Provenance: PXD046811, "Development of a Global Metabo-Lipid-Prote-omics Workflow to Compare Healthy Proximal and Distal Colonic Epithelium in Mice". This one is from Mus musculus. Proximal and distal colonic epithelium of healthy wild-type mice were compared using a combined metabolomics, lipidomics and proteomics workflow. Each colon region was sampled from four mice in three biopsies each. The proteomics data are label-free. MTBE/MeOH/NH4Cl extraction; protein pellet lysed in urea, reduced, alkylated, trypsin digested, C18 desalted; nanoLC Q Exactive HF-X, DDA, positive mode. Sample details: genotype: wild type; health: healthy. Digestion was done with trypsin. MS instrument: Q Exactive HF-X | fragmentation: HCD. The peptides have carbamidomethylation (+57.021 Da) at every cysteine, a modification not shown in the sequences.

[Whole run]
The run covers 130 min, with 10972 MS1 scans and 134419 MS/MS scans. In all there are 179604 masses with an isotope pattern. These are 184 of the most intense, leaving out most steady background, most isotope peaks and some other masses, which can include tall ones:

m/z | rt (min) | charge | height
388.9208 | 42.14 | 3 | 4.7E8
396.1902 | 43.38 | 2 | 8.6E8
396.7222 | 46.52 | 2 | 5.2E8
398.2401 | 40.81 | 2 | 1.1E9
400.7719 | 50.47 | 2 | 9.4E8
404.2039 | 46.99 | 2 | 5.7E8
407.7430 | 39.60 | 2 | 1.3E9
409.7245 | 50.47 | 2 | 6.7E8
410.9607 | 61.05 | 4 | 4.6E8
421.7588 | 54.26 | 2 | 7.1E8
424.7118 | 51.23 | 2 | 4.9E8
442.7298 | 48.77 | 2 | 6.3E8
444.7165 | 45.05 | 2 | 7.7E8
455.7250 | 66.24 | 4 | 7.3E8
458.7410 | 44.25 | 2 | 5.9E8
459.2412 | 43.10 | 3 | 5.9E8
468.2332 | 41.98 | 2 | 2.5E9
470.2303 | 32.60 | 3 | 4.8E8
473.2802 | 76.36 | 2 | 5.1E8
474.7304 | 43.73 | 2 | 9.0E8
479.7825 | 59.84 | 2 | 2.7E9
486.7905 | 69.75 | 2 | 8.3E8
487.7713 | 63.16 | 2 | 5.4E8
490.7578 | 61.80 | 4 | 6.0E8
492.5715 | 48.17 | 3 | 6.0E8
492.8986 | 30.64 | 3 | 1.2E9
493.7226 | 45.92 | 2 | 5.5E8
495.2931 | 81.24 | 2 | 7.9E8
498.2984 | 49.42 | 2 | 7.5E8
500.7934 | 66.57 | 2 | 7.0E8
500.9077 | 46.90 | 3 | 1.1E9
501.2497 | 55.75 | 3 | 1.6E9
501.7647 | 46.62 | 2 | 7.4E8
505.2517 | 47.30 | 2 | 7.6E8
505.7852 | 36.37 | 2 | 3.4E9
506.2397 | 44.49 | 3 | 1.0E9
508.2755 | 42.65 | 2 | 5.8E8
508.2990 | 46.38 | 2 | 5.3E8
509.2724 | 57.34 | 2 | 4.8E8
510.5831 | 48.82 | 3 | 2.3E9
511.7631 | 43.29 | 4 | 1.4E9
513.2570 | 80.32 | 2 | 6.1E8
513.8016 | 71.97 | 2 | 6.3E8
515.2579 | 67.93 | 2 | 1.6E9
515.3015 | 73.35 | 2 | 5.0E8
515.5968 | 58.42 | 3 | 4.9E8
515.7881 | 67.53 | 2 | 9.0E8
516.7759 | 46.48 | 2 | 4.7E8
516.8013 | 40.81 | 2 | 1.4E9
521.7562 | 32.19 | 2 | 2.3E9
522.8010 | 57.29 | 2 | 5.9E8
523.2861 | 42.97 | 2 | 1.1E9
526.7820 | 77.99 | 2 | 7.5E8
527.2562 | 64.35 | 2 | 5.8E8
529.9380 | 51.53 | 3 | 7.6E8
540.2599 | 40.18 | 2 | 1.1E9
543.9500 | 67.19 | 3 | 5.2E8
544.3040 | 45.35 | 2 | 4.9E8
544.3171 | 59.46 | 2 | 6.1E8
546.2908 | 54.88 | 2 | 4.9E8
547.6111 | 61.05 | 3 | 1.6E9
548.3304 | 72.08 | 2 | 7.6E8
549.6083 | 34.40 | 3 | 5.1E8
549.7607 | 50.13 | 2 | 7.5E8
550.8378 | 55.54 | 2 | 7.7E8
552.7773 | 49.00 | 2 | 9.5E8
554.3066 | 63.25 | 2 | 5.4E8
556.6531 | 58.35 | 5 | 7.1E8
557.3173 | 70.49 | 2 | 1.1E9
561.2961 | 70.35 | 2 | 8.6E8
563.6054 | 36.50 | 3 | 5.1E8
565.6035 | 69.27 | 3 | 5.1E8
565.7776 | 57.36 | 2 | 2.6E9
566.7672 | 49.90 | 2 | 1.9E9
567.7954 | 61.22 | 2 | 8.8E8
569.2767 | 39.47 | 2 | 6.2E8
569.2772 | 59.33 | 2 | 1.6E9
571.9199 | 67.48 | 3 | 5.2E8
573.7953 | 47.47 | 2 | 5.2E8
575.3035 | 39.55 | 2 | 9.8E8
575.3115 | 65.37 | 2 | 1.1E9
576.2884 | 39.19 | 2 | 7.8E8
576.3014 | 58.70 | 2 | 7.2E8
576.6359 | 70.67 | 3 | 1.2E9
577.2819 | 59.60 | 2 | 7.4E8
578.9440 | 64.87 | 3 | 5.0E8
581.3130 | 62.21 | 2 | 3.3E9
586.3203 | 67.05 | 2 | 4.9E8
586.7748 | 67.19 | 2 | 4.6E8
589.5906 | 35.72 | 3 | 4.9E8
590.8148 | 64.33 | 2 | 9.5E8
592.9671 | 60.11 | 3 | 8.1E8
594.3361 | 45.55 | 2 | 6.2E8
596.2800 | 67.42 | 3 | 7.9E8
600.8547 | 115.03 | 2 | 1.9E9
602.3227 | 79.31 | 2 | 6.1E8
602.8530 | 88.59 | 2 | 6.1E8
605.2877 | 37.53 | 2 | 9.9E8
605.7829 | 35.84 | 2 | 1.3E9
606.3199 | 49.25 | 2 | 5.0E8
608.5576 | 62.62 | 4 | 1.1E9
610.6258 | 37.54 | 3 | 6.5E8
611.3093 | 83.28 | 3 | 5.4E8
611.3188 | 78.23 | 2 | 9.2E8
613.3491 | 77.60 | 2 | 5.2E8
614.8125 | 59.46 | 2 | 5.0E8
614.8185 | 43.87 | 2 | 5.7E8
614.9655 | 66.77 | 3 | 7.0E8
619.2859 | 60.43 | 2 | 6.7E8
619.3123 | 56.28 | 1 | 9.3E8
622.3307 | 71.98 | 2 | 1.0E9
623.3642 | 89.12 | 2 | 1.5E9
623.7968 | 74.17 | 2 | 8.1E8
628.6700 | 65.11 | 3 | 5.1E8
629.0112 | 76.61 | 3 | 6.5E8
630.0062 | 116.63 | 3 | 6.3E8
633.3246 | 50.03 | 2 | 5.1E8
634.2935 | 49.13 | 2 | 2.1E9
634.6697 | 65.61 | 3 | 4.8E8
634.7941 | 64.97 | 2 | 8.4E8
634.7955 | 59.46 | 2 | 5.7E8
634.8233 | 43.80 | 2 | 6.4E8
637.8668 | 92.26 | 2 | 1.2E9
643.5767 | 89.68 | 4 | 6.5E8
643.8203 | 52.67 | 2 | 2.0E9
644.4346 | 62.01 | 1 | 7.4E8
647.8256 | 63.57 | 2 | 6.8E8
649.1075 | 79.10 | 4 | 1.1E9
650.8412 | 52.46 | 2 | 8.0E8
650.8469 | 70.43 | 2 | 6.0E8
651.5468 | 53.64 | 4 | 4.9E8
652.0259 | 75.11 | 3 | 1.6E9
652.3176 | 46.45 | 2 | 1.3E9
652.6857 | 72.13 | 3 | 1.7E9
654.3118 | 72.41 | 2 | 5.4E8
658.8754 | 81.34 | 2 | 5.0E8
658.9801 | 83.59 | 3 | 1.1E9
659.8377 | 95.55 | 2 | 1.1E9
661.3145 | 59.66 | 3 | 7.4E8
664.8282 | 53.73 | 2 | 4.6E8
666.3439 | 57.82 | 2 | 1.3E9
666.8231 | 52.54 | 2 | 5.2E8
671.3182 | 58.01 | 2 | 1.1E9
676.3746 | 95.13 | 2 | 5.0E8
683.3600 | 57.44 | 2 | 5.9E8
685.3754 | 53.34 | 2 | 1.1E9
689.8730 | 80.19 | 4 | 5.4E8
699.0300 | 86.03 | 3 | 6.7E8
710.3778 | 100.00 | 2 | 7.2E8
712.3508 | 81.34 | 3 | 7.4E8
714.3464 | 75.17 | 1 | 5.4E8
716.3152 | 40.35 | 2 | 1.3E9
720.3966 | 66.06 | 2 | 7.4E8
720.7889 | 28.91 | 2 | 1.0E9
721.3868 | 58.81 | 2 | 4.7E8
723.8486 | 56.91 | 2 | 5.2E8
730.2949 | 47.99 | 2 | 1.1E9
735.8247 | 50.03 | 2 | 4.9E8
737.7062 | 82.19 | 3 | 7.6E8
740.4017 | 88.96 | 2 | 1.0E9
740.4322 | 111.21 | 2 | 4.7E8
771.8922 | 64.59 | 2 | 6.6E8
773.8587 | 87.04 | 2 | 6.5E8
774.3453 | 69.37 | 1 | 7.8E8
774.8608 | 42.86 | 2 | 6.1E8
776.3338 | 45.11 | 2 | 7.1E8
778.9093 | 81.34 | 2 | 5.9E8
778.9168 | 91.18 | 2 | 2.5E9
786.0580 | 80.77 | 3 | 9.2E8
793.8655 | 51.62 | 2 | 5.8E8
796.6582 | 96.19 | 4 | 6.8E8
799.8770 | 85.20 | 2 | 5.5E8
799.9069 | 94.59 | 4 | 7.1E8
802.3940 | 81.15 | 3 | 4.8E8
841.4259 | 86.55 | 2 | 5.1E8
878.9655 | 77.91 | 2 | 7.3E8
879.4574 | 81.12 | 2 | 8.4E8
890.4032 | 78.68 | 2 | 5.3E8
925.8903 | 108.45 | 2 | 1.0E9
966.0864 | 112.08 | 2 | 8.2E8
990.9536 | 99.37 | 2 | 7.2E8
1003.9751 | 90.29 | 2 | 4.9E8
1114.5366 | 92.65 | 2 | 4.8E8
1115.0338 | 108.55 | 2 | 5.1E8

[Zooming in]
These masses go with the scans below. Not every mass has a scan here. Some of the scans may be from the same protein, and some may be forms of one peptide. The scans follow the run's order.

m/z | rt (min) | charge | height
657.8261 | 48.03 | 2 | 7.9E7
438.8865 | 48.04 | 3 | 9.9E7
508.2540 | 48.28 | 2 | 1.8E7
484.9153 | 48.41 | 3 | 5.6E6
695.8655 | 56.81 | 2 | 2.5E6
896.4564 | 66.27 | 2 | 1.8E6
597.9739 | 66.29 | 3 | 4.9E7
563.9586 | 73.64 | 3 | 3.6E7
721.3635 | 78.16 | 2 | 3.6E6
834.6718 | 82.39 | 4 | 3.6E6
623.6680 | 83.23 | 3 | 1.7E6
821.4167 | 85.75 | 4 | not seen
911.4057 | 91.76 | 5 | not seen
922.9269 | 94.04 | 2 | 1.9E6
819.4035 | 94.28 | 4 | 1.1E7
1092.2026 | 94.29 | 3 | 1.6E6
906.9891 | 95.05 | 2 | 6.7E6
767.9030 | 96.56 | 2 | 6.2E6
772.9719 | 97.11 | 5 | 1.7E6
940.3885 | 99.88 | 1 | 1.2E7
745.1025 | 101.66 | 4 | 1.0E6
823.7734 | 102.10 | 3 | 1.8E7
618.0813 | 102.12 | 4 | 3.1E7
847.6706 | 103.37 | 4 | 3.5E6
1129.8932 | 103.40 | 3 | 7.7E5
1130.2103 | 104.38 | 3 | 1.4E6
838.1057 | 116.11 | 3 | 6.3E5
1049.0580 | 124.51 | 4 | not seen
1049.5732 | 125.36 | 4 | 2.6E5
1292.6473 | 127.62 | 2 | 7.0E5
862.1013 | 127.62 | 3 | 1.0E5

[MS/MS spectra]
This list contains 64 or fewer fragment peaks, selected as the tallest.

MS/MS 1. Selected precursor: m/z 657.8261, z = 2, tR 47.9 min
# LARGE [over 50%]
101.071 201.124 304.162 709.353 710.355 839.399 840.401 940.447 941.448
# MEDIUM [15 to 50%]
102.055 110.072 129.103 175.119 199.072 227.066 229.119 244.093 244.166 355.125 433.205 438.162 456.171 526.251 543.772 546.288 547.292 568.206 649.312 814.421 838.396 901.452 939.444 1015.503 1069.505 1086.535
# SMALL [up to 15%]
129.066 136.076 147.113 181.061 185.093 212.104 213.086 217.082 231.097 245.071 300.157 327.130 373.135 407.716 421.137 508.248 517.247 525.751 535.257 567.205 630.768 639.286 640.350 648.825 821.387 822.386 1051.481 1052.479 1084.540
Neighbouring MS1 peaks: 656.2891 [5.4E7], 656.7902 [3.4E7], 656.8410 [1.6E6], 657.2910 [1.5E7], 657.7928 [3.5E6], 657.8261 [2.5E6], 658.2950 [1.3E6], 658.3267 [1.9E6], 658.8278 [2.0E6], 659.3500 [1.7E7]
Ion assignments: y1 = 175.119, y6 = 814.421, y6(2+) = 407.716, y7 = 901.452, y8 = 1015.503, y8(2+) = 508.248, y9 = 1086.535, y9(2+) = 543.772, b2 = 229.119, b3 = 300.157, y9-NH3 = 1069.505, y9-NH3(2+) = 535.257, a2 = 201.124, precursor-H2O(2+) = 648.825, precursor-NH3(2+) = 649.312, immonium E = 102.055, immonium H = 110.072, immonium Y = 136.076
ID: DIANSPHELYR (99%)
Source protein: Collagen alpha-2(VI) chain (Col6a2, Q02788)
Likely interfering peptide: EDQTEYLEER, charge 2, m/z 656.29; its peaks: y2 = 304.162, b3 = 373.135, y3 = 433.205, y4 = 546.288, y5 = 709.353, y6 = 838.396, y7 = 939.444

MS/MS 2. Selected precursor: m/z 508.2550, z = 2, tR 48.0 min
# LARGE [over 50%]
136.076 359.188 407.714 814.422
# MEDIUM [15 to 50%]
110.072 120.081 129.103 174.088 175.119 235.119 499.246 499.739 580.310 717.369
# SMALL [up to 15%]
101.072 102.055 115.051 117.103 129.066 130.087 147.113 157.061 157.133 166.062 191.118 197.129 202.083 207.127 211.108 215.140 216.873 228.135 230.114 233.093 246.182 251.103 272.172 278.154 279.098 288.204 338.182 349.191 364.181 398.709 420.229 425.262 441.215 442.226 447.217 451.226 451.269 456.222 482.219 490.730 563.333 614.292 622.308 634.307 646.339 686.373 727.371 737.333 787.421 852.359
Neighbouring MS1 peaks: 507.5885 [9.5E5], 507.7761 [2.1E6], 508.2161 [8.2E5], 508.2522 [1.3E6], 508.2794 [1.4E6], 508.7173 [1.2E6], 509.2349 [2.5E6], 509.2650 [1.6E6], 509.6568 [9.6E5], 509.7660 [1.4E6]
Against scan 1, this peptide measures about 299.14 Da lighter. The peaks in common include scan 1's y1, y6 and y6(2+).
Ion assignments: y1 = 175.119, y2 = 338.182, y3 = 451.269, y4 = 580.310, y5 = 717.369, y5(2+) = 359.188, y6 = 814.422, y6(2+) = 407.714, y7(2+) = 451.226, b2 = 202.083, y6-H2O(2+) = 398.709, y7-H2O(2+) = 442.226, a2 = 174.088, precursor-H2O(2+) = 499.246, precursor-NH3(2+) = 499.739, PH internal = 235.119, immonium E = 102.055, immonium H = 110.072, immonium Y = 136.076
ID: NSPHELYR (99%)
Source protein: Collagen alpha-2(VI) chain (Col6a2, Q02788)

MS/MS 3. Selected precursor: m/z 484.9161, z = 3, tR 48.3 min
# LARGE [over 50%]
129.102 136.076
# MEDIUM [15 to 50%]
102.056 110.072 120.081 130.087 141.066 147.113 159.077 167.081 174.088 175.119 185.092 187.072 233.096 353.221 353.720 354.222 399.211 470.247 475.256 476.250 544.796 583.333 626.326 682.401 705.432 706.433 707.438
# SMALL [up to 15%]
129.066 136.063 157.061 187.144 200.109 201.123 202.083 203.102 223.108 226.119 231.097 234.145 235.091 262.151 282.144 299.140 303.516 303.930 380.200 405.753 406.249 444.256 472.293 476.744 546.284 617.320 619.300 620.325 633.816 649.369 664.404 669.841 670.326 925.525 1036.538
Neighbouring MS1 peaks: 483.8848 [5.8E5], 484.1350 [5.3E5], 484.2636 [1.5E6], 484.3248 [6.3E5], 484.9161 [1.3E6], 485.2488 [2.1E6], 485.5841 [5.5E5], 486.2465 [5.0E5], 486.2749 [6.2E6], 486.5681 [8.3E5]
Ion assignments: y1 = 175.119, y2 = 262.151, y3 = 399.211, y3(2+) = 200.109, y4 = 470.247, y5 = 583.333, y6 = 682.401, y7(2+) = 405.753, y8 = 925.525, y9(2+) = 544.796, y10(2+) = 626.326, y11(2+) = 669.841, b2 = 202.083, y10-H2O(2+) = 617.320, a2 = 174.088, immonium H = 110.072, immonium Y = 136.076
ID: NSYYDKVLAHSR (99%)
Source protein: Periostin (Postn, Q62009)

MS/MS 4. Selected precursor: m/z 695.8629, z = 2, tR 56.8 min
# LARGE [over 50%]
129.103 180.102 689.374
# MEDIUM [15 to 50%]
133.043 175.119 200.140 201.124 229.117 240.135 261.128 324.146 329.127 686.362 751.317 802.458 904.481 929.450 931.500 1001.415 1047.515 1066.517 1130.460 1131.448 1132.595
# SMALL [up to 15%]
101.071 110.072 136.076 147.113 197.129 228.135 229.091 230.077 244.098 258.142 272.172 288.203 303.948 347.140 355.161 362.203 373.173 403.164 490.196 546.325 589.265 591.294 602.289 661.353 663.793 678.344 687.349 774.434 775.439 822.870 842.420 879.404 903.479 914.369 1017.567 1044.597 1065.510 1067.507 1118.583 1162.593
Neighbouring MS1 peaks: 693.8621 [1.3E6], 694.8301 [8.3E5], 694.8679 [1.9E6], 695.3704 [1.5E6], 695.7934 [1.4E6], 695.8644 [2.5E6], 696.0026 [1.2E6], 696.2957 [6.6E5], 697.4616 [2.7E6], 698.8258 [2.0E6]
Ion assignments: y1 = 147.113, y7 = 689.374, y8 = 802.458, y9 = 931.500, b3 = 347.140, b5 = 589.265, y1-H2O = 129.103, b3-H2O = 329.127, precursor-NH3(2+) = 687.349, CLE internal = 403.164, SCLE internal = 490.196, immonium H = 110.072, immonium C(cam) = 133.043
ID: VSCLEIPGPHGPK (90%)
Source protein: Collagen alpha-2(VI) chain (Col6a2, Q02788)
Likely interfering peptide: EKDIEIDALSQK, charge 2, m/z 694.87; its peaks: y3 = 362.203, b3 = 373.173, y5 = 546.325, y6 = 661.353, y7 = 774.434, y8 = 903.479

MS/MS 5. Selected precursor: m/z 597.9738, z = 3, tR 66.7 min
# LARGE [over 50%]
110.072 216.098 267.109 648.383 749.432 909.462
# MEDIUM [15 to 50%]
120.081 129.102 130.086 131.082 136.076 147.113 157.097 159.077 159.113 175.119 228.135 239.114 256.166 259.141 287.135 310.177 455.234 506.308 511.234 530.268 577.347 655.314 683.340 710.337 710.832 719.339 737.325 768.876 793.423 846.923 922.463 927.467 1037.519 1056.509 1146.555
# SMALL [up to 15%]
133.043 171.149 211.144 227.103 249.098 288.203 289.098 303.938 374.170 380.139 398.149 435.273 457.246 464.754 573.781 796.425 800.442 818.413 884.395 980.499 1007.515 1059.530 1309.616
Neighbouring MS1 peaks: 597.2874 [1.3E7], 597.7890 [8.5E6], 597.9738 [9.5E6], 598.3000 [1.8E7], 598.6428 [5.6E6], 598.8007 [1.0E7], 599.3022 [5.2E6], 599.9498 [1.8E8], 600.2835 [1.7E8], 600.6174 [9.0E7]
Ion assignments: y1 = 175.119, y2 = 288.203, y7 = 793.423, y8 = 922.463, y9 = 1059.530, y9(2+) = 530.268, y10 = 1146.555, y10(2+) = 573.781, y11 = 1309.616, y11(2+) = 655.314, y12(2+) = 719.339, y13(2+) = 768.876, y14(2+) = 818.413, y15(2+) = 846.923, b2 = 157.097, b3 = 256.166, b10 = 1056.509, y12-H2O(2+) = 710.337, y12-NH3(2+) = 710.832, a2 = 129.102, immonium H = 110.072, immonium F = 120.081, immonium Y = 136.076
ID: VGVVQYSHEGTFEAIR (98%)
Source protein: Collagen alpha-2(VI) chain (Col6a2, Q02788)
Likely interfering peptide: SAGACTAAAFLR, charge 2, m/z 598.30; its peaks: b2 = 159.077, b3 = 216.098, b4 = 287.135, y3 = 435.273, y4 = 506.308, y5 = 577.347, y6 = 648.383, y7 = 749.432, y8 = 909.462, y9 = 980.499, y10 = 1037.519

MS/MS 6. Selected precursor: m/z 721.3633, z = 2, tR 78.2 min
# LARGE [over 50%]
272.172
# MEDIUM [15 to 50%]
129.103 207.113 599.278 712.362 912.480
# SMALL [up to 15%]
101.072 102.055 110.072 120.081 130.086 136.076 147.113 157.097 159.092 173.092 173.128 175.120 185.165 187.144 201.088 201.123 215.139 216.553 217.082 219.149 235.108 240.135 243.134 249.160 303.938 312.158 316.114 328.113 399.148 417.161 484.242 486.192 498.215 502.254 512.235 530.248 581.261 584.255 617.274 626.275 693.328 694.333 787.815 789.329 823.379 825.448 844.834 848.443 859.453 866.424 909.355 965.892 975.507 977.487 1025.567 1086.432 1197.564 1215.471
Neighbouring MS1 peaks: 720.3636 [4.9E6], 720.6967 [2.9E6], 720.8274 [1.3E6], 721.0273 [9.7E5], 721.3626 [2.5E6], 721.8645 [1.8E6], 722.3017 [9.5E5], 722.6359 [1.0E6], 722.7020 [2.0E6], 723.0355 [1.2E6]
Ion assignments: y1 = 175.120, y2 = 272.172, y5 = 599.278, y6 = 712.362, y7 = 825.448, y8 = 912.480, y9 = 1025.567, b2 = 201.088, b3 = 316.114, b4 = 417.161, b5 = 530.248, b6 = 617.274, y5-H2O = 581.261, b4-H2O = 399.148, b5-H2O = 512.235, a2 = 173.092, a5 = 502.254, IS-CO internal = 173.128, TI-CO internal = 187.144, IS internal = 201.123, TI internal = 215.139, DT internal = 217.082, PDD internal = 328.113, immonium E = 102.055
ID: AEDTISILPDDPR (99%)
Source protein: Protein Churchill (Churc1, Q6DG52)

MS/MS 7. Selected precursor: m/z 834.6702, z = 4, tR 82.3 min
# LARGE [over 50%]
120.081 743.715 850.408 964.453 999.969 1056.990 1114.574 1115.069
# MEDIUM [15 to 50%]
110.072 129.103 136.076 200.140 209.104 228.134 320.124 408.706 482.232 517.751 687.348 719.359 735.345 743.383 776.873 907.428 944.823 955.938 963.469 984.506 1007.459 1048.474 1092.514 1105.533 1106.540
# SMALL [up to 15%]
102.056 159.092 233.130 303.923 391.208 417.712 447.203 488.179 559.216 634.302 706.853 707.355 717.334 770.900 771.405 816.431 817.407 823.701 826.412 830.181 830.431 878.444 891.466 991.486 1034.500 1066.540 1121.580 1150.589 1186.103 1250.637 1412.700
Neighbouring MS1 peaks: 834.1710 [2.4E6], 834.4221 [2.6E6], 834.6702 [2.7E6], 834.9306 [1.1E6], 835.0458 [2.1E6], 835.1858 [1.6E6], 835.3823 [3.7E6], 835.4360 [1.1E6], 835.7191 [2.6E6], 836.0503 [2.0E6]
Ion assignments: none
ID: unidentified
Seems to contain ions of: HAYYVTVEAAPYWLQKPQSHLYGPGETAR, charge 4, m/z 833.92; its peaks: b2 = 209.104, b5 = 634.302, b6 = 735.345, y8 = 850.408, b9 = 1034.500, b10 = 1105.533, y13 = 1412.700

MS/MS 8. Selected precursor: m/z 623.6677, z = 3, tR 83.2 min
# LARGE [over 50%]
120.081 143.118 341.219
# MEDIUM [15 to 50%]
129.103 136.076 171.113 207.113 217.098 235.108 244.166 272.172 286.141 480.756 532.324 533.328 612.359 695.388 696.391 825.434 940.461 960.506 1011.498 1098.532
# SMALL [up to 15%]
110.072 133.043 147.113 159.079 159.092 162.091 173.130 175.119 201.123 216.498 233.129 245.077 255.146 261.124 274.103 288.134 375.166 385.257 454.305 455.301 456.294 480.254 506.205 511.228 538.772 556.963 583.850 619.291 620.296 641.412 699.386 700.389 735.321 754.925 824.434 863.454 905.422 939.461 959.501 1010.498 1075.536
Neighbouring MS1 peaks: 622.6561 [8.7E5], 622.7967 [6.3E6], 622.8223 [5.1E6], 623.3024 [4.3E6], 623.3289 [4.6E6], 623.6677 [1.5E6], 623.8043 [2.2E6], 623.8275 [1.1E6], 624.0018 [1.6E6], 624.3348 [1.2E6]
Ion assignments: y1 = 175.119, y4 = 456.294, y6 = 641.412, y11(2+) = 583.850, y12(2+) = 612.359, y15(2+) = 754.925, y16(3+) = 556.963, b2 = 201.123, a2 = 173.130, immonium C(cam) = 133.043
ID: LSCN(+0.98)GLGPSDLLGKPLAR (80%)
Source protein: cGMP-dependent 3',5'-cyclic phosphodiesterase (Pde2a, Q922S4), if the peptide is right

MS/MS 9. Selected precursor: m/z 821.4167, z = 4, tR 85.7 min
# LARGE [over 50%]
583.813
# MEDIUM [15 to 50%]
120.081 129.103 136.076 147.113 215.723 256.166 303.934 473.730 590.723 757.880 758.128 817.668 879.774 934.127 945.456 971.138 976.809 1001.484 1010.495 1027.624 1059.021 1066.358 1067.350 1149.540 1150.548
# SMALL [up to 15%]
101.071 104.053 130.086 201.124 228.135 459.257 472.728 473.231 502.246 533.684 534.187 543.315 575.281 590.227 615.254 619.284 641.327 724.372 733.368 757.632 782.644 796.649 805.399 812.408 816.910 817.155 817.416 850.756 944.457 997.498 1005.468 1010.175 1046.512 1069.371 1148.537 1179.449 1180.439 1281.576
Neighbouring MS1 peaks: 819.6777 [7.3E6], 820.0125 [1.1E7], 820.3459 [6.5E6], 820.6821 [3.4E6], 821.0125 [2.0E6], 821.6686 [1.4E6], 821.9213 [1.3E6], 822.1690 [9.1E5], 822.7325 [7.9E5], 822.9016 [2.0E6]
Ion assignments: y1 = 147.113, y10(2+) = 583.813, y11(2+) = 641.327, y22(3+) = 850.756, y23(3+) = 879.774, y24(3+) = 934.127, y25(3+) = 976.809, y26(4+) = 757.632, y28(4+) = 796.649, b3 = 256.166, b19(2+) = 1059.021, y1-NH3 = 130.086, a2 = 129.103, precursor-H2O(4+) = 816.910, precursor-NH3(4+) = 817.155, immonium Q = 101.071, immonium F = 120.081, immonium Y = 136.076, y26(4+) M+1 = 757.880, y26(4+) M+2 = 758.128
ID: VGVVQYSHEGTFEAIRLDDERVNSLSSFK (90%)
Source protein: Collagen alpha-2(VI) chain (Col6a2, Q02788)

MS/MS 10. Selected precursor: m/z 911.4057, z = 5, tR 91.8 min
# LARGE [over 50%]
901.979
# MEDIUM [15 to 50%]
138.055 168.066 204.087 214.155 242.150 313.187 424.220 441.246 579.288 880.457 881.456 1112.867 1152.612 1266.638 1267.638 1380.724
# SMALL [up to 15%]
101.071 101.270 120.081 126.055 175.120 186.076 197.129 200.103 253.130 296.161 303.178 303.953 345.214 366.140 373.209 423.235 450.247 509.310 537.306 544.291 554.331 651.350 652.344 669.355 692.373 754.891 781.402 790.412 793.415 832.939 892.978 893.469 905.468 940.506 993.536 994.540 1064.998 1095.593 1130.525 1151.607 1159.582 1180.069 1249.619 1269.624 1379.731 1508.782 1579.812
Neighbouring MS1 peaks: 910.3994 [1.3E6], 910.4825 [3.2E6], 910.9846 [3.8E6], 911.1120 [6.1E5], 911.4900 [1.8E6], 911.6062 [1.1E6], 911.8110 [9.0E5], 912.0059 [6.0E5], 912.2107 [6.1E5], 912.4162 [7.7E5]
Ion assignments: none
ID: unidentified

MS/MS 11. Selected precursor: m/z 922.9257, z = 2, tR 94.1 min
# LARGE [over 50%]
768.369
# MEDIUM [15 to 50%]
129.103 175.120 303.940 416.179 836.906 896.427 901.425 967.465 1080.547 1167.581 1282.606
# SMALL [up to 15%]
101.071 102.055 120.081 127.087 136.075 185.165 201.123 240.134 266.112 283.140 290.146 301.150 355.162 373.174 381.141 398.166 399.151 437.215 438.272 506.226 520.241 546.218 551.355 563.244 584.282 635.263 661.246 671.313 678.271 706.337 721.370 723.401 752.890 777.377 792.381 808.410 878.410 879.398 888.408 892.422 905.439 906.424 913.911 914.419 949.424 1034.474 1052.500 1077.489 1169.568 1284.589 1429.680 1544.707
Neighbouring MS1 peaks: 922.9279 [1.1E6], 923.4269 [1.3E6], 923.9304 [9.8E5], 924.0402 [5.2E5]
Ion assignments: y1 = 175.120, y2 = 290.146, y3 = 437.215, y4 = 584.282, y5 = 671.313, y6 = 768.369, y7 = 896.427, y8 = 967.465, y9 = 1080.547, y10 = 1167.581, y11 = 1282.606, y12 = 1429.680, y13 = 1544.707, y14(2+) = 836.906, b2 = 301.150, b3 = 416.179, b4 = 563.244, b5 = 678.271, b8 = 949.424, b9 = 1077.489, y7-H2O = 878.410, y7-NH3 = 879.398, y12-H2O(2+) = 706.337, b2-H2O = 283.140, b3-H2O = 398.166, b3-NH3 = 399.151, b4-NH3 = 546.218, b5-NH3 = 661.246, precursor-H2O(2+) = 913.911, precursor-NH3(2+) = 914.419, SL internal = 201.123, KDFD internal = 506.226, immonium Q = 101.071, immonium E = 102.055, immonium F = 120.081
ID: (+43.01)-EKDFDSLAQPSFFDR (85%)
Source protein: Collagen alpha-2(VI) chain (Col6a2, Q02788)

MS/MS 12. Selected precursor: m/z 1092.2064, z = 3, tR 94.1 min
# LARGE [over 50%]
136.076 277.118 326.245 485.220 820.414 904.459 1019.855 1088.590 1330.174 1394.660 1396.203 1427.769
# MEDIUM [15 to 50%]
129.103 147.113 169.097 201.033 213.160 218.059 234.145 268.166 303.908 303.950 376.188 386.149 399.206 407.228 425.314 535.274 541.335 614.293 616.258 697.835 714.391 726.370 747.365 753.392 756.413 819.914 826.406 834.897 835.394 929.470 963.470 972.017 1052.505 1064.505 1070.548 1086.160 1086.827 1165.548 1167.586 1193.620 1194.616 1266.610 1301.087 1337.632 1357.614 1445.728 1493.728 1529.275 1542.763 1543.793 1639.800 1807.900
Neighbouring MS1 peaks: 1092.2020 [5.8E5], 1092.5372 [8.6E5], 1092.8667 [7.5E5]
Ion assignments: y1 = 147.113, y2 = 234.145, y5 = 535.274, y7 = 835.394, y9 = 1064.505, y10 = 1165.548, y11 = 1266.610, y12 = 1337.632, y13 = 1394.660, y13(2+) = 697.835, y14 = 1493.728, y14(2+) = 747.365, y22(2+) = 1167.586, y25(2+) = 1330.174, y29(2+) = 1529.275, y29(3+) = 1019.855, b2 = 218.059, b4 = 386.149, b5 = 485.220, b6 = 616.258, b8 = 826.406, b16(2+) = 834.897, y1-H2O = 129.103, PAV internal = 268.166, PAVM internal = 399.206, immonium Y = 136.076
ID: GCPAVMPIDHVYGTLGIVGATTTQHYSDVSK (99%)
Source protein: Periostin (Postn, Q62009)

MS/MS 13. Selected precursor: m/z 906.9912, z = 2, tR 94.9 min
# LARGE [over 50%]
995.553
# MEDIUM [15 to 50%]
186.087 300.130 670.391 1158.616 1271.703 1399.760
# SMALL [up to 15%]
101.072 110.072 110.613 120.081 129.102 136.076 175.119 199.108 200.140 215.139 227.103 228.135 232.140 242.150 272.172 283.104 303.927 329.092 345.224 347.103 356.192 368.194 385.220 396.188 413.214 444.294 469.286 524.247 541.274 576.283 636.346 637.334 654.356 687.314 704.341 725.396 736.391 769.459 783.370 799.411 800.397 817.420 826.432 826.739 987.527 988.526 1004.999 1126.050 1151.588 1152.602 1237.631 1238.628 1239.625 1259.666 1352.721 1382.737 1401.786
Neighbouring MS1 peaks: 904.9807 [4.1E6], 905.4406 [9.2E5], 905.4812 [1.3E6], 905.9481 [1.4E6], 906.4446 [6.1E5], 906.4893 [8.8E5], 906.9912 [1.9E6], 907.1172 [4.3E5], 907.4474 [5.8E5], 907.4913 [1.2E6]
Ion assignments: y1 = 175.119, y2 = 232.140, y3 = 345.224, y4 = 444.294, y6 = 670.391, y7 = 769.459, y9 = 995.553, y10 = 1158.616, y11 = 1271.703, y12 = 1399.760, b2 = 186.087, b3 = 300.130, b4 = 413.214, b5 = 541.274, b6 = 654.356, b7 = 817.420, y12-NH3 = 1382.737, b3-NH3 = 283.104, b4-NH3 = 396.188, b5-NH3 = 524.247, b6-NH3 = 637.334, b7-H2O = 799.411, b7-NH3 = 800.397, a4 = 385.220, PE-CO internal = 199.108, NI-CO internal = 200.140, PE internal = 227.103, NI internal = 228.135, IQ internal = 242.150, QNI internal = 356.192, immonium Q = 101.072, immonium Y = 136.076
ID: GQNIQLYPEVPEVLGR at M+1 (90%)

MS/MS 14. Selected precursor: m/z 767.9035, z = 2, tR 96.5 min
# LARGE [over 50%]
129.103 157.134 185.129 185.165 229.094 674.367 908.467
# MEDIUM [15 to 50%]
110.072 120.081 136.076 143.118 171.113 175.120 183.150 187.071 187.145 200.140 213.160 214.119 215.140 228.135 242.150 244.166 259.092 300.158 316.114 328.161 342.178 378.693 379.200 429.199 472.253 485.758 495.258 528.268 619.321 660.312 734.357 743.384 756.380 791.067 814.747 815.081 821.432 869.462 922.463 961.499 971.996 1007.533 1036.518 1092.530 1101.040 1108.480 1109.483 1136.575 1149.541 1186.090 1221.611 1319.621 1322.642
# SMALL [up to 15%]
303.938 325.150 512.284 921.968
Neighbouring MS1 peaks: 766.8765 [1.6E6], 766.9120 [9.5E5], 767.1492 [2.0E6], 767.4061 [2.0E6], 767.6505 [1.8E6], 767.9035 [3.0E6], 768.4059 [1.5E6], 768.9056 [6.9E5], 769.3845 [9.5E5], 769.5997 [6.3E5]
Ion assignments: y1 = 175.120, y6 = 674.367, y7 = 821.432, y8 = 908.467, y9 = 1007.533, y10 = 1136.575, y12 = 1322.642, b2 = 213.160, b5 = 528.268, a2 = 185.165, LGE internal = 300.158, GEE internal = 316.114, LGEE internal = 429.199, immonium F = 120.081
ID: VLGEEVSFPLTMGR (99%)
Source protein: cGMP-dependent 3',5'-cyclic phosphodiesterase (Pde2a, Q922S4)

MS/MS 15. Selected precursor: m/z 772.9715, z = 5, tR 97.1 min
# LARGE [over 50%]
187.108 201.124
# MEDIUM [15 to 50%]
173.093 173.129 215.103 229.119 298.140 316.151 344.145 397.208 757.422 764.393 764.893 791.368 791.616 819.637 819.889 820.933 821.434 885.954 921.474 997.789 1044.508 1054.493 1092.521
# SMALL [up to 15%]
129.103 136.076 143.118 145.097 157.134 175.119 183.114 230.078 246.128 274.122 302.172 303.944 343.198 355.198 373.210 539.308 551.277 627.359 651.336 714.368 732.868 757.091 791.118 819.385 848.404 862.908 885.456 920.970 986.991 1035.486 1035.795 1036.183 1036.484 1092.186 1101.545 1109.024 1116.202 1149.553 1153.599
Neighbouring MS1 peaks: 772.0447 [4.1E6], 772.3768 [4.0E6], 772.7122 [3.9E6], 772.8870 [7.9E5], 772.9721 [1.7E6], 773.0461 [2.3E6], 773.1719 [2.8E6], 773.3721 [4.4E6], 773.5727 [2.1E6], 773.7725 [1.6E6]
Ion assignments: y1 = 175.119, y5 = 627.359, y9 = 1101.545, y9(2+) = 551.277, y11(2+) = 651.336, y12(2+) = 732.868, y26(3+) = 1035.486, y27(3+) = 1054.493, y28(3+) = 1092.186, y30(3+) = 1149.553, b2 = 215.103, b3 = 316.151, b27(3+) = 997.789, b3-H2O = 298.140, b4-H2O = 397.208, a2 = 187.108, TVT internal = 302.172, TAIG internal = 343.198, TVTA internal = 373.210, immonium Y = 136.076, y28(3+) M+1 = 1092.521
ID: DVTVTAIGIGDMFHETHESENLYSIACDKPQQVR (90%)
Source protein: Collagen alpha-2(VI) chain (Col6a2, Q02788)

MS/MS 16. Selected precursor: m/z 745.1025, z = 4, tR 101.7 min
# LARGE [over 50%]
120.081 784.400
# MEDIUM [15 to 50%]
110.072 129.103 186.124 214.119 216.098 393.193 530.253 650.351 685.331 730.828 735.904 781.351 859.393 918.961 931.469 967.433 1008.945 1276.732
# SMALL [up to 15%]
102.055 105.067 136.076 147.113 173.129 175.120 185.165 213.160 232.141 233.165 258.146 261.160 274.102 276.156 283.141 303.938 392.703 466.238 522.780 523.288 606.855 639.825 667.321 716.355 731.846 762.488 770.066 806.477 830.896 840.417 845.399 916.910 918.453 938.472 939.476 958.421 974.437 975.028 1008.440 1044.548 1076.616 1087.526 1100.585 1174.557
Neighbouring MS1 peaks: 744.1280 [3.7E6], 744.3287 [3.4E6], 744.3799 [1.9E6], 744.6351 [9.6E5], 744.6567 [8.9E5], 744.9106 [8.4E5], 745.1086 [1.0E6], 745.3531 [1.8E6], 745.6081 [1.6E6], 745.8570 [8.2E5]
Ion assignments: y1 = 175.120, y3 = 393.193, y4 = 530.253, y6 = 716.355, y7 = 845.399, y8 = 974.437, y9 = 1087.526, y10 = 1174.557, y13(2+) = 730.828, y14(2+) = 781.351, y16(2+) = 859.393, y17(2+) = 916.910, y18(2+) = 967.433, b6 = 685.331, b7 = 784.400, b7(2+) = 392.703, b8 = 931.469, b8(2+) = 466.238, b9 = 1044.548, b9(2+) = 522.780, y18-H2O(2+) = 958.421, b6-H2O = 667.321, FL-CO internal = 233.165, GVT internal = 258.146, FL internal = 261.160, TDG internal = 274.102, immonium E = 102.055, immonium H = 110.072, immonium F = 120.081
ID: HAELSFVFLTDGVTGNDSLEESVHSMR (90%)
Source protein: Collagen alpha-2(VI) chain (Col6a2, Q02788)

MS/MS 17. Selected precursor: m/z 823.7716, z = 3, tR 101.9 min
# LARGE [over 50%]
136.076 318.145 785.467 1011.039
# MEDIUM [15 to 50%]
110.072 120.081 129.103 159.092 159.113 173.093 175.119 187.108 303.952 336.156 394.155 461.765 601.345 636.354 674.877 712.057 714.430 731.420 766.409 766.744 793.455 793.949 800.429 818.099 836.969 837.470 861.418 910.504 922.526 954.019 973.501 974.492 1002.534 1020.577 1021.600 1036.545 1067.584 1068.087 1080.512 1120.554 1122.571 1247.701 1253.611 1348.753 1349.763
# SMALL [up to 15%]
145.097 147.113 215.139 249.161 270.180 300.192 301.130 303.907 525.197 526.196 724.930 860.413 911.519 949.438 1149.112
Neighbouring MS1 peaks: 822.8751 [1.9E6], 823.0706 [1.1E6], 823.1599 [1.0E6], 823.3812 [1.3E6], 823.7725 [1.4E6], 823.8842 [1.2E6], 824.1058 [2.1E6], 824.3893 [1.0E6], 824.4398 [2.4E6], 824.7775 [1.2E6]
Ion assignments: y1 = 175.119, y5 = 601.345, y6 = 714.430, y7 = 785.467, y8 = 922.526, y8(2+) = 461.765, y9 = 1021.600, y13 = 1349.763, y14(2+) = 724.930, y15(2+) = 793.455, y16(2+) = 836.969, y17(2+) = 910.504, y18(2+) = 954.019, y19(2+) = 1011.039, y20(2+) = 1067.584, y20(3+) = 712.057, y21(2+) = 1149.112, y21(3+) = 766.409, b2 = 173.093, b3 = 336.156, b10 = 1120.554, y19-NH3(2+) = 1002.534, b3-H2O = 318.145, a2 = 145.097, precursor-NH3(3+) = 818.099, GIV internal = 270.180, immonium H = 110.072, immonium F = 120.081, immonium Y = 136.076, y21(3+) M+1 = 766.744, y16(2+) M+1 = 837.470, y20(2+) M+1 = 1068.087
ID: ATYLNSFSHVGTGIVHAINNVVR (99%)
Source protein: Collagen alpha-2(VI) chain (Col6a2, Q02788)
Likely interfering peptide: SVLTGGLDALEFIGKK, charge 2, m/z 824.47; its peaks: y1 = 147.113, b2 = 187.108, b3 = 300.192, y9 = 1020.577, y12 = 1247.701, y13 = 1348.753

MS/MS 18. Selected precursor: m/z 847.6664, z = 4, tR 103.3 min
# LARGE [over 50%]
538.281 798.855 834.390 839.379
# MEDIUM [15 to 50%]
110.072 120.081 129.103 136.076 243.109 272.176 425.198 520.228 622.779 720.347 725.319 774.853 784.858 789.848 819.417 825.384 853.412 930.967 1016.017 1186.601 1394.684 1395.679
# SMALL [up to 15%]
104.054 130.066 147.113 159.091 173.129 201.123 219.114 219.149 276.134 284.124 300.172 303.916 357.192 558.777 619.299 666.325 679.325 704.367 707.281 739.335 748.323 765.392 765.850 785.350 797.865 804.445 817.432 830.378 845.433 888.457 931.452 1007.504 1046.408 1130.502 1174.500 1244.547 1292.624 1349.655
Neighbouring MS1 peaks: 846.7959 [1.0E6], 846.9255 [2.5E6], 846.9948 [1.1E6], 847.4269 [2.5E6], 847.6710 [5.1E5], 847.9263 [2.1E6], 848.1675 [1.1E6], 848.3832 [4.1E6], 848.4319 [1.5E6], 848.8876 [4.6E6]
Ion assignments: y4 = 520.228, y5 = 619.299, y6 = 720.347, y7 = 819.417, y11 = 1186.601, y12 = 1349.655, y16(2+) = 930.967, y18(2+) = 1016.017, b4 = 425.198, b5 = 538.281, b8 = 853.412, b10 = 1130.502, b11 = 1244.547, b11(2+) = 622.779, b12(2+) = 679.325, y12-H2O(2+) = 666.325, y18-NH3(2+) = 1007.504, b7-H2O = 704.367, PSMYNN internal = 707.281, immonium M = 104.054, immonium H = 110.072, immonium F = 120.081, immonium Y = 136.076
ID: HGMVIPSMYNNLGLFINHYPNGVVTVNCAR (90%)
Source protein: Periostin (Postn, Q62009)

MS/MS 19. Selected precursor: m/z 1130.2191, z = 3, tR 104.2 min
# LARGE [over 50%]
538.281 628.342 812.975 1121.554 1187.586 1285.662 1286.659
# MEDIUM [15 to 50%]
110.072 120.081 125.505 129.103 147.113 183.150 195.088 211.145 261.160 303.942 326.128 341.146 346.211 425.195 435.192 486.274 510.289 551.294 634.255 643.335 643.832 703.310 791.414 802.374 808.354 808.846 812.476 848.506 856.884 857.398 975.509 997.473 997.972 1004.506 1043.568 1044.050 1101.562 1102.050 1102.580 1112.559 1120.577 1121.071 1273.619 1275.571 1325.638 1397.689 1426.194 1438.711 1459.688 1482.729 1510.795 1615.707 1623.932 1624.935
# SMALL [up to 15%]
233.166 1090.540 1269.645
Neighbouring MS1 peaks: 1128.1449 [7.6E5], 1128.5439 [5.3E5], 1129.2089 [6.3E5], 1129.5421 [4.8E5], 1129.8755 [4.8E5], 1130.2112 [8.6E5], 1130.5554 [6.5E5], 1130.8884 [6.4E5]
Against scan 18, the neutral mass is about 1.00 Da heavier. Recurring here: scan 18's b4 and b5. Moved by the same mass: that scan's y11 to 1187.586.
Ion assignments: y9 = 975.509, y10 = 1090.540, y11 = 1187.586, y25(2+) = 1426.194, y26(2+) = 1482.729, b2 = 195.088, b3 = 326.128, b4 = 425.195, b5 = 538.281, y20-H2O(2+) = 1121.071, y20-NH3(2+) = 1121.554, y23-NH3(2+) = 1325.638, a5 = 510.289, immonium H = 110.072, immonium F = 120.081
ID: HGMVIPSMYNNLGLFINHYPN(+0.98)GVVTVNCAR (60%)
Source protein: Periostin (Postn, Q62009), if the peptide is right

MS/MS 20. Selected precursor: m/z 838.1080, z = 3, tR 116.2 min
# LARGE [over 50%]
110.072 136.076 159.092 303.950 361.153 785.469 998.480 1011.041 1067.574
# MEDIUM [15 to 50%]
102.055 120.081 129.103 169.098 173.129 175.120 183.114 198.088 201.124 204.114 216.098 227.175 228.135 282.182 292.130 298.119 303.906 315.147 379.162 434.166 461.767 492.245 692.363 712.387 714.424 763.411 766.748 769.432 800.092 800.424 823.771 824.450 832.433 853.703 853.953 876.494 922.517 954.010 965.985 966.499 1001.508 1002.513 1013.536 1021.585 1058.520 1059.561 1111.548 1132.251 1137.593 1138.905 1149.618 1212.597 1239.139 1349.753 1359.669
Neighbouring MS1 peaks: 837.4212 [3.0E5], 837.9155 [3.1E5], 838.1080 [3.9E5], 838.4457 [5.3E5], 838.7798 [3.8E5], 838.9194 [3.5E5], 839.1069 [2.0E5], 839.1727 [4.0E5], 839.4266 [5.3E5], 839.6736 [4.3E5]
Ion assignments: y1 = 175.120, y6 = 714.424, y7 = 785.469, y8 = 922.517, y8(2+) = 461.767, y9 = 1021.585, y13 = 1349.753, y18(2+) = 954.010, y19(2+) = 1011.041, y20(2+) = 1067.574, y22(3+) = 800.092, b2 = 216.098, b3 = 379.162, b4 = 492.245, y19-NH3(2+) = 1002.513, b2-H2O = 198.088, b3-H2O = 361.153, b21-NH3(2+) = 1111.548, precursor-NH3(3+) = 832.433, LN internal = 228.135, immonium H = 110.072, immonium F = 120.081, immonium Y = 136.076, y22(3+) M+1 = 800.424
ID: (+43.01)-ATYLNSFSHVGTGIVHAINNVVR (40%)
Source protein: Collagen alpha-2(VI) chain (Col6a2, Q02788), if the peptide is right

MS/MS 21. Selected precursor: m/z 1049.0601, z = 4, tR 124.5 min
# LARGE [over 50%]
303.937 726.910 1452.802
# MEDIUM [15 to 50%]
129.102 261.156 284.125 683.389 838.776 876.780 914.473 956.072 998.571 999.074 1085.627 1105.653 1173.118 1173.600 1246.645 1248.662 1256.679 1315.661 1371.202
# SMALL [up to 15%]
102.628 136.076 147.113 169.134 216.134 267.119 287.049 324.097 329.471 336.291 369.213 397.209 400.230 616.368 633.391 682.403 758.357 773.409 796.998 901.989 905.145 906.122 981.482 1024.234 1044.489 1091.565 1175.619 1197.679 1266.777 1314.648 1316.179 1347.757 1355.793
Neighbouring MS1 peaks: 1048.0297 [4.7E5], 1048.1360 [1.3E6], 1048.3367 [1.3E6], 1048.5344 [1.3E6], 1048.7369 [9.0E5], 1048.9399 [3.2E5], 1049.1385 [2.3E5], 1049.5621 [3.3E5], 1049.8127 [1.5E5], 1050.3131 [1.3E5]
Ion assignments: y1 = 147.113, y2 = 261.156, y5 = 616.368, y9 = 1085.627, y11 = 1256.679, y13 = 1452.802, y13(2+) = 726.910, b2 = 216.134, b20(2+) = 1091.565, b21(2+) = 1173.118, b24(2+) = 1314.648, b24(3+) = 876.780, b25(2+) = 1371.202, b25(3+) = 914.473, y1-H2O = 129.102, PAD internal = 284.125, PADI internal = 397.209, immonium Y = 136.076
ID: SKESDIMTTN(+0.98)GVIHVVDKLLYPADIPVGNDQLLELLNK (65%)
Source protein: Periostin (Postn, Q62009), if the peptide is right

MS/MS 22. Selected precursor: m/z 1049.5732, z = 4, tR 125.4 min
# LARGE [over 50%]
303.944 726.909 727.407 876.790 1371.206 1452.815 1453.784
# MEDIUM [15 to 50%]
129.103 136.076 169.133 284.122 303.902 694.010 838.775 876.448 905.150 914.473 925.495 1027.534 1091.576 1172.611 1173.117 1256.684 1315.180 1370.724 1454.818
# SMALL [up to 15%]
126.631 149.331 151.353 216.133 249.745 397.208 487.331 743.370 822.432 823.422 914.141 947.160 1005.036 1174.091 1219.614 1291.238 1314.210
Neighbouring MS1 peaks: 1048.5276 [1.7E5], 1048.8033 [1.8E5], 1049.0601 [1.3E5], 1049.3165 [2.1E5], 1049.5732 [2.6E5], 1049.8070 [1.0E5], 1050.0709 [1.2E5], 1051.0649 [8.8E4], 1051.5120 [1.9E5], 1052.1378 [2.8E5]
Ion assignments: y4 = 487.331, y11 = 1256.684, y13 = 1452.815, y13(2+) = 726.909, b2 = 216.133, b20(2+) = 1091.576, b21(2+) = 1173.117, b24(3+) = 876.790, b25(2+) = 1371.206, b25(3+) = 914.473, y1-H2O = 129.103, PAD internal = 284.122, PADI internal = 397.208, immonium Y = 136.076, y13(2+) M+1 = 727.407
ID: SKESDIMTTN(+0.98)GVIHVVDKLLYPADIPVGNDQLLELLNK at M+2 (55%); else SKESDIMTTNGVIHVVDKLLYPADIPVGNDQLLELLNK at M+3 (5%)
Either deamidation, or the instrument picked a heavier isotope.
Source protein: Periostin (Postn, Q62009), if the peptide is right

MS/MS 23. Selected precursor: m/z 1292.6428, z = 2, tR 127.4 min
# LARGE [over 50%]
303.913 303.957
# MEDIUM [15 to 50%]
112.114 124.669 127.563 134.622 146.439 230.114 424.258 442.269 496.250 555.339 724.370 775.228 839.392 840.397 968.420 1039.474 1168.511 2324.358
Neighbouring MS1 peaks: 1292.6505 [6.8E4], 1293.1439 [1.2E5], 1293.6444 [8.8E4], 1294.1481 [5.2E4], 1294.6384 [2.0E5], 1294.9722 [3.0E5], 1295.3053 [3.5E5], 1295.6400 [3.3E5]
Ion assignments: y4 = 496.250, y6 = 724.370, y7 = 839.392, y8 = 968.420, y9 = 1039.474, y10 = 1168.511, b4 = 442.269, b5 = 555.339, b4-H2O = 424.258
ID: VLTQIGTSIQDFLEAEDDLSSFR (90%)
Source protein: Periostin (Postn, Q62009)

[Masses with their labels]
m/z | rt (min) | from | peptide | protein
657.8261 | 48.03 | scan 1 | DIANSPHELYR | Col6a2
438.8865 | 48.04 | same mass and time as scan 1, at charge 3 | DIANSPHELYR | Col6a2
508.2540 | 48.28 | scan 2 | NSPHELYR | Col6a2
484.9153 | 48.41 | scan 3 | NSYYDKVLAHSR | Postn
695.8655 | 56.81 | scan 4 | VSCLEIPGPHGPK | Col6a2
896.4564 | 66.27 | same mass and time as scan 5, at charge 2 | VGVVQYSHEGTFEAIR | Col6a2
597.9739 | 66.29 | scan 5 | VGVVQYSHEGTFEAIR | Col6a2
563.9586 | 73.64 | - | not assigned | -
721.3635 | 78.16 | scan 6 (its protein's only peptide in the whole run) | AEDTISILPDDPR | Churc1 (rests on one peptide)
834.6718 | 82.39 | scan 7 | not assigned | -
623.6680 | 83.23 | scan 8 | LSCN(+0.98)GLGPSDLLGKPLAR (uncertain) | Pde2a, if the peptide is right
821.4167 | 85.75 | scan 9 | VGVVQYSHEGTFEAIRLDDERVNSLSSFK | Col6a2
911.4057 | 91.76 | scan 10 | not assigned | -
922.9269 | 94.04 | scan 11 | (+43.01)-EKDFDSLAQPSFFDR | Col6a2
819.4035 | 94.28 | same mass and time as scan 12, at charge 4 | GCPAVMPIDHVYGTLGIVGATTTQHYSDVSK | Postn
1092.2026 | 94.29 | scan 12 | GCPAVMPIDHVYGTLGIVGATTTQHYSDVSK | Postn
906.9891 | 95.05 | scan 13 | GQNIQLYPEVPEVLGR at M+1 | -
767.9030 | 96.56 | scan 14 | VLGEEVSFPLTMGR | Pde2a
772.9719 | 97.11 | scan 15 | DVTVTAIGIGDMFHETHESENLYSIACDKPQQVR | Col6a2
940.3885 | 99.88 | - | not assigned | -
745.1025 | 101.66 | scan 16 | HAELSFVFLTDGVTGNDSLEESVHSMR | Col6a2
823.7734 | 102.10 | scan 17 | ATYLNSFSHVGTGIVHAINNVVR | Col6a2
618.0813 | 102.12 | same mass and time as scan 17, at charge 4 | ATYLNSFSHVGTGIVHAINNVVR | Col6a2
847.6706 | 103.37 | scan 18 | HGMVIPSMYNNLGLFINHYPNGVVTVNCAR | Postn
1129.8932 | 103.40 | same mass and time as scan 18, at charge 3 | HGMVIPSMYNNLGLFINHYPNGVVTVNCAR | Postn
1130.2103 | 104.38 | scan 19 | HGMVIPSMYNNLGLFINHYPN(+0.98)GVVTVNCAR (uncertain) | Postn, if the peptide is right
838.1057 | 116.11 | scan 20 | (+43.01)-ATYLNSFSHVGTGIVHAINNVVR (only a guess) | Col6a2, if the peptide is right
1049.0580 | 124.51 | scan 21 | SKESDIMTTN(+0.98)GVIHVVDKLLYPADIPVGNDQLLELLNK (uncertain) | Postn, if the peptide is right
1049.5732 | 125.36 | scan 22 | SKESDIMTTN(+0.98)GVIHVVDKLLYPADIPVGNDQLLELLNK at M+2 (uncertain) | Postn, if the peptide is right
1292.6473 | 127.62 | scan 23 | VLTQIGTSIQDFLEAEDDLSSFR | Postn
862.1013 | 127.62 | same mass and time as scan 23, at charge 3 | VLTQIGTSIQDFLEAEDDLSSFR | Postn

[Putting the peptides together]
- Scans 1, 2, 4, 5, 9, 11, 15, 16 and 17: 9 peptides of Collagen alpha-2(VI) chain (Col6a2, Q02788). These scans cover residues 218-228, 264-276, 675-703, 766-799, 923-945, 954-980 and 1014-1028 of its 1034 residues. Scan 20 may belong here too.
- Scans 3, 12, 18 and 23: 4 peptides of Periostin (Postn, Q62009). These scans cover residues 24-35, 93-123, 183-212 and 231-253 of its 838 residues. Scans 19, 21 and 22 may belong here too.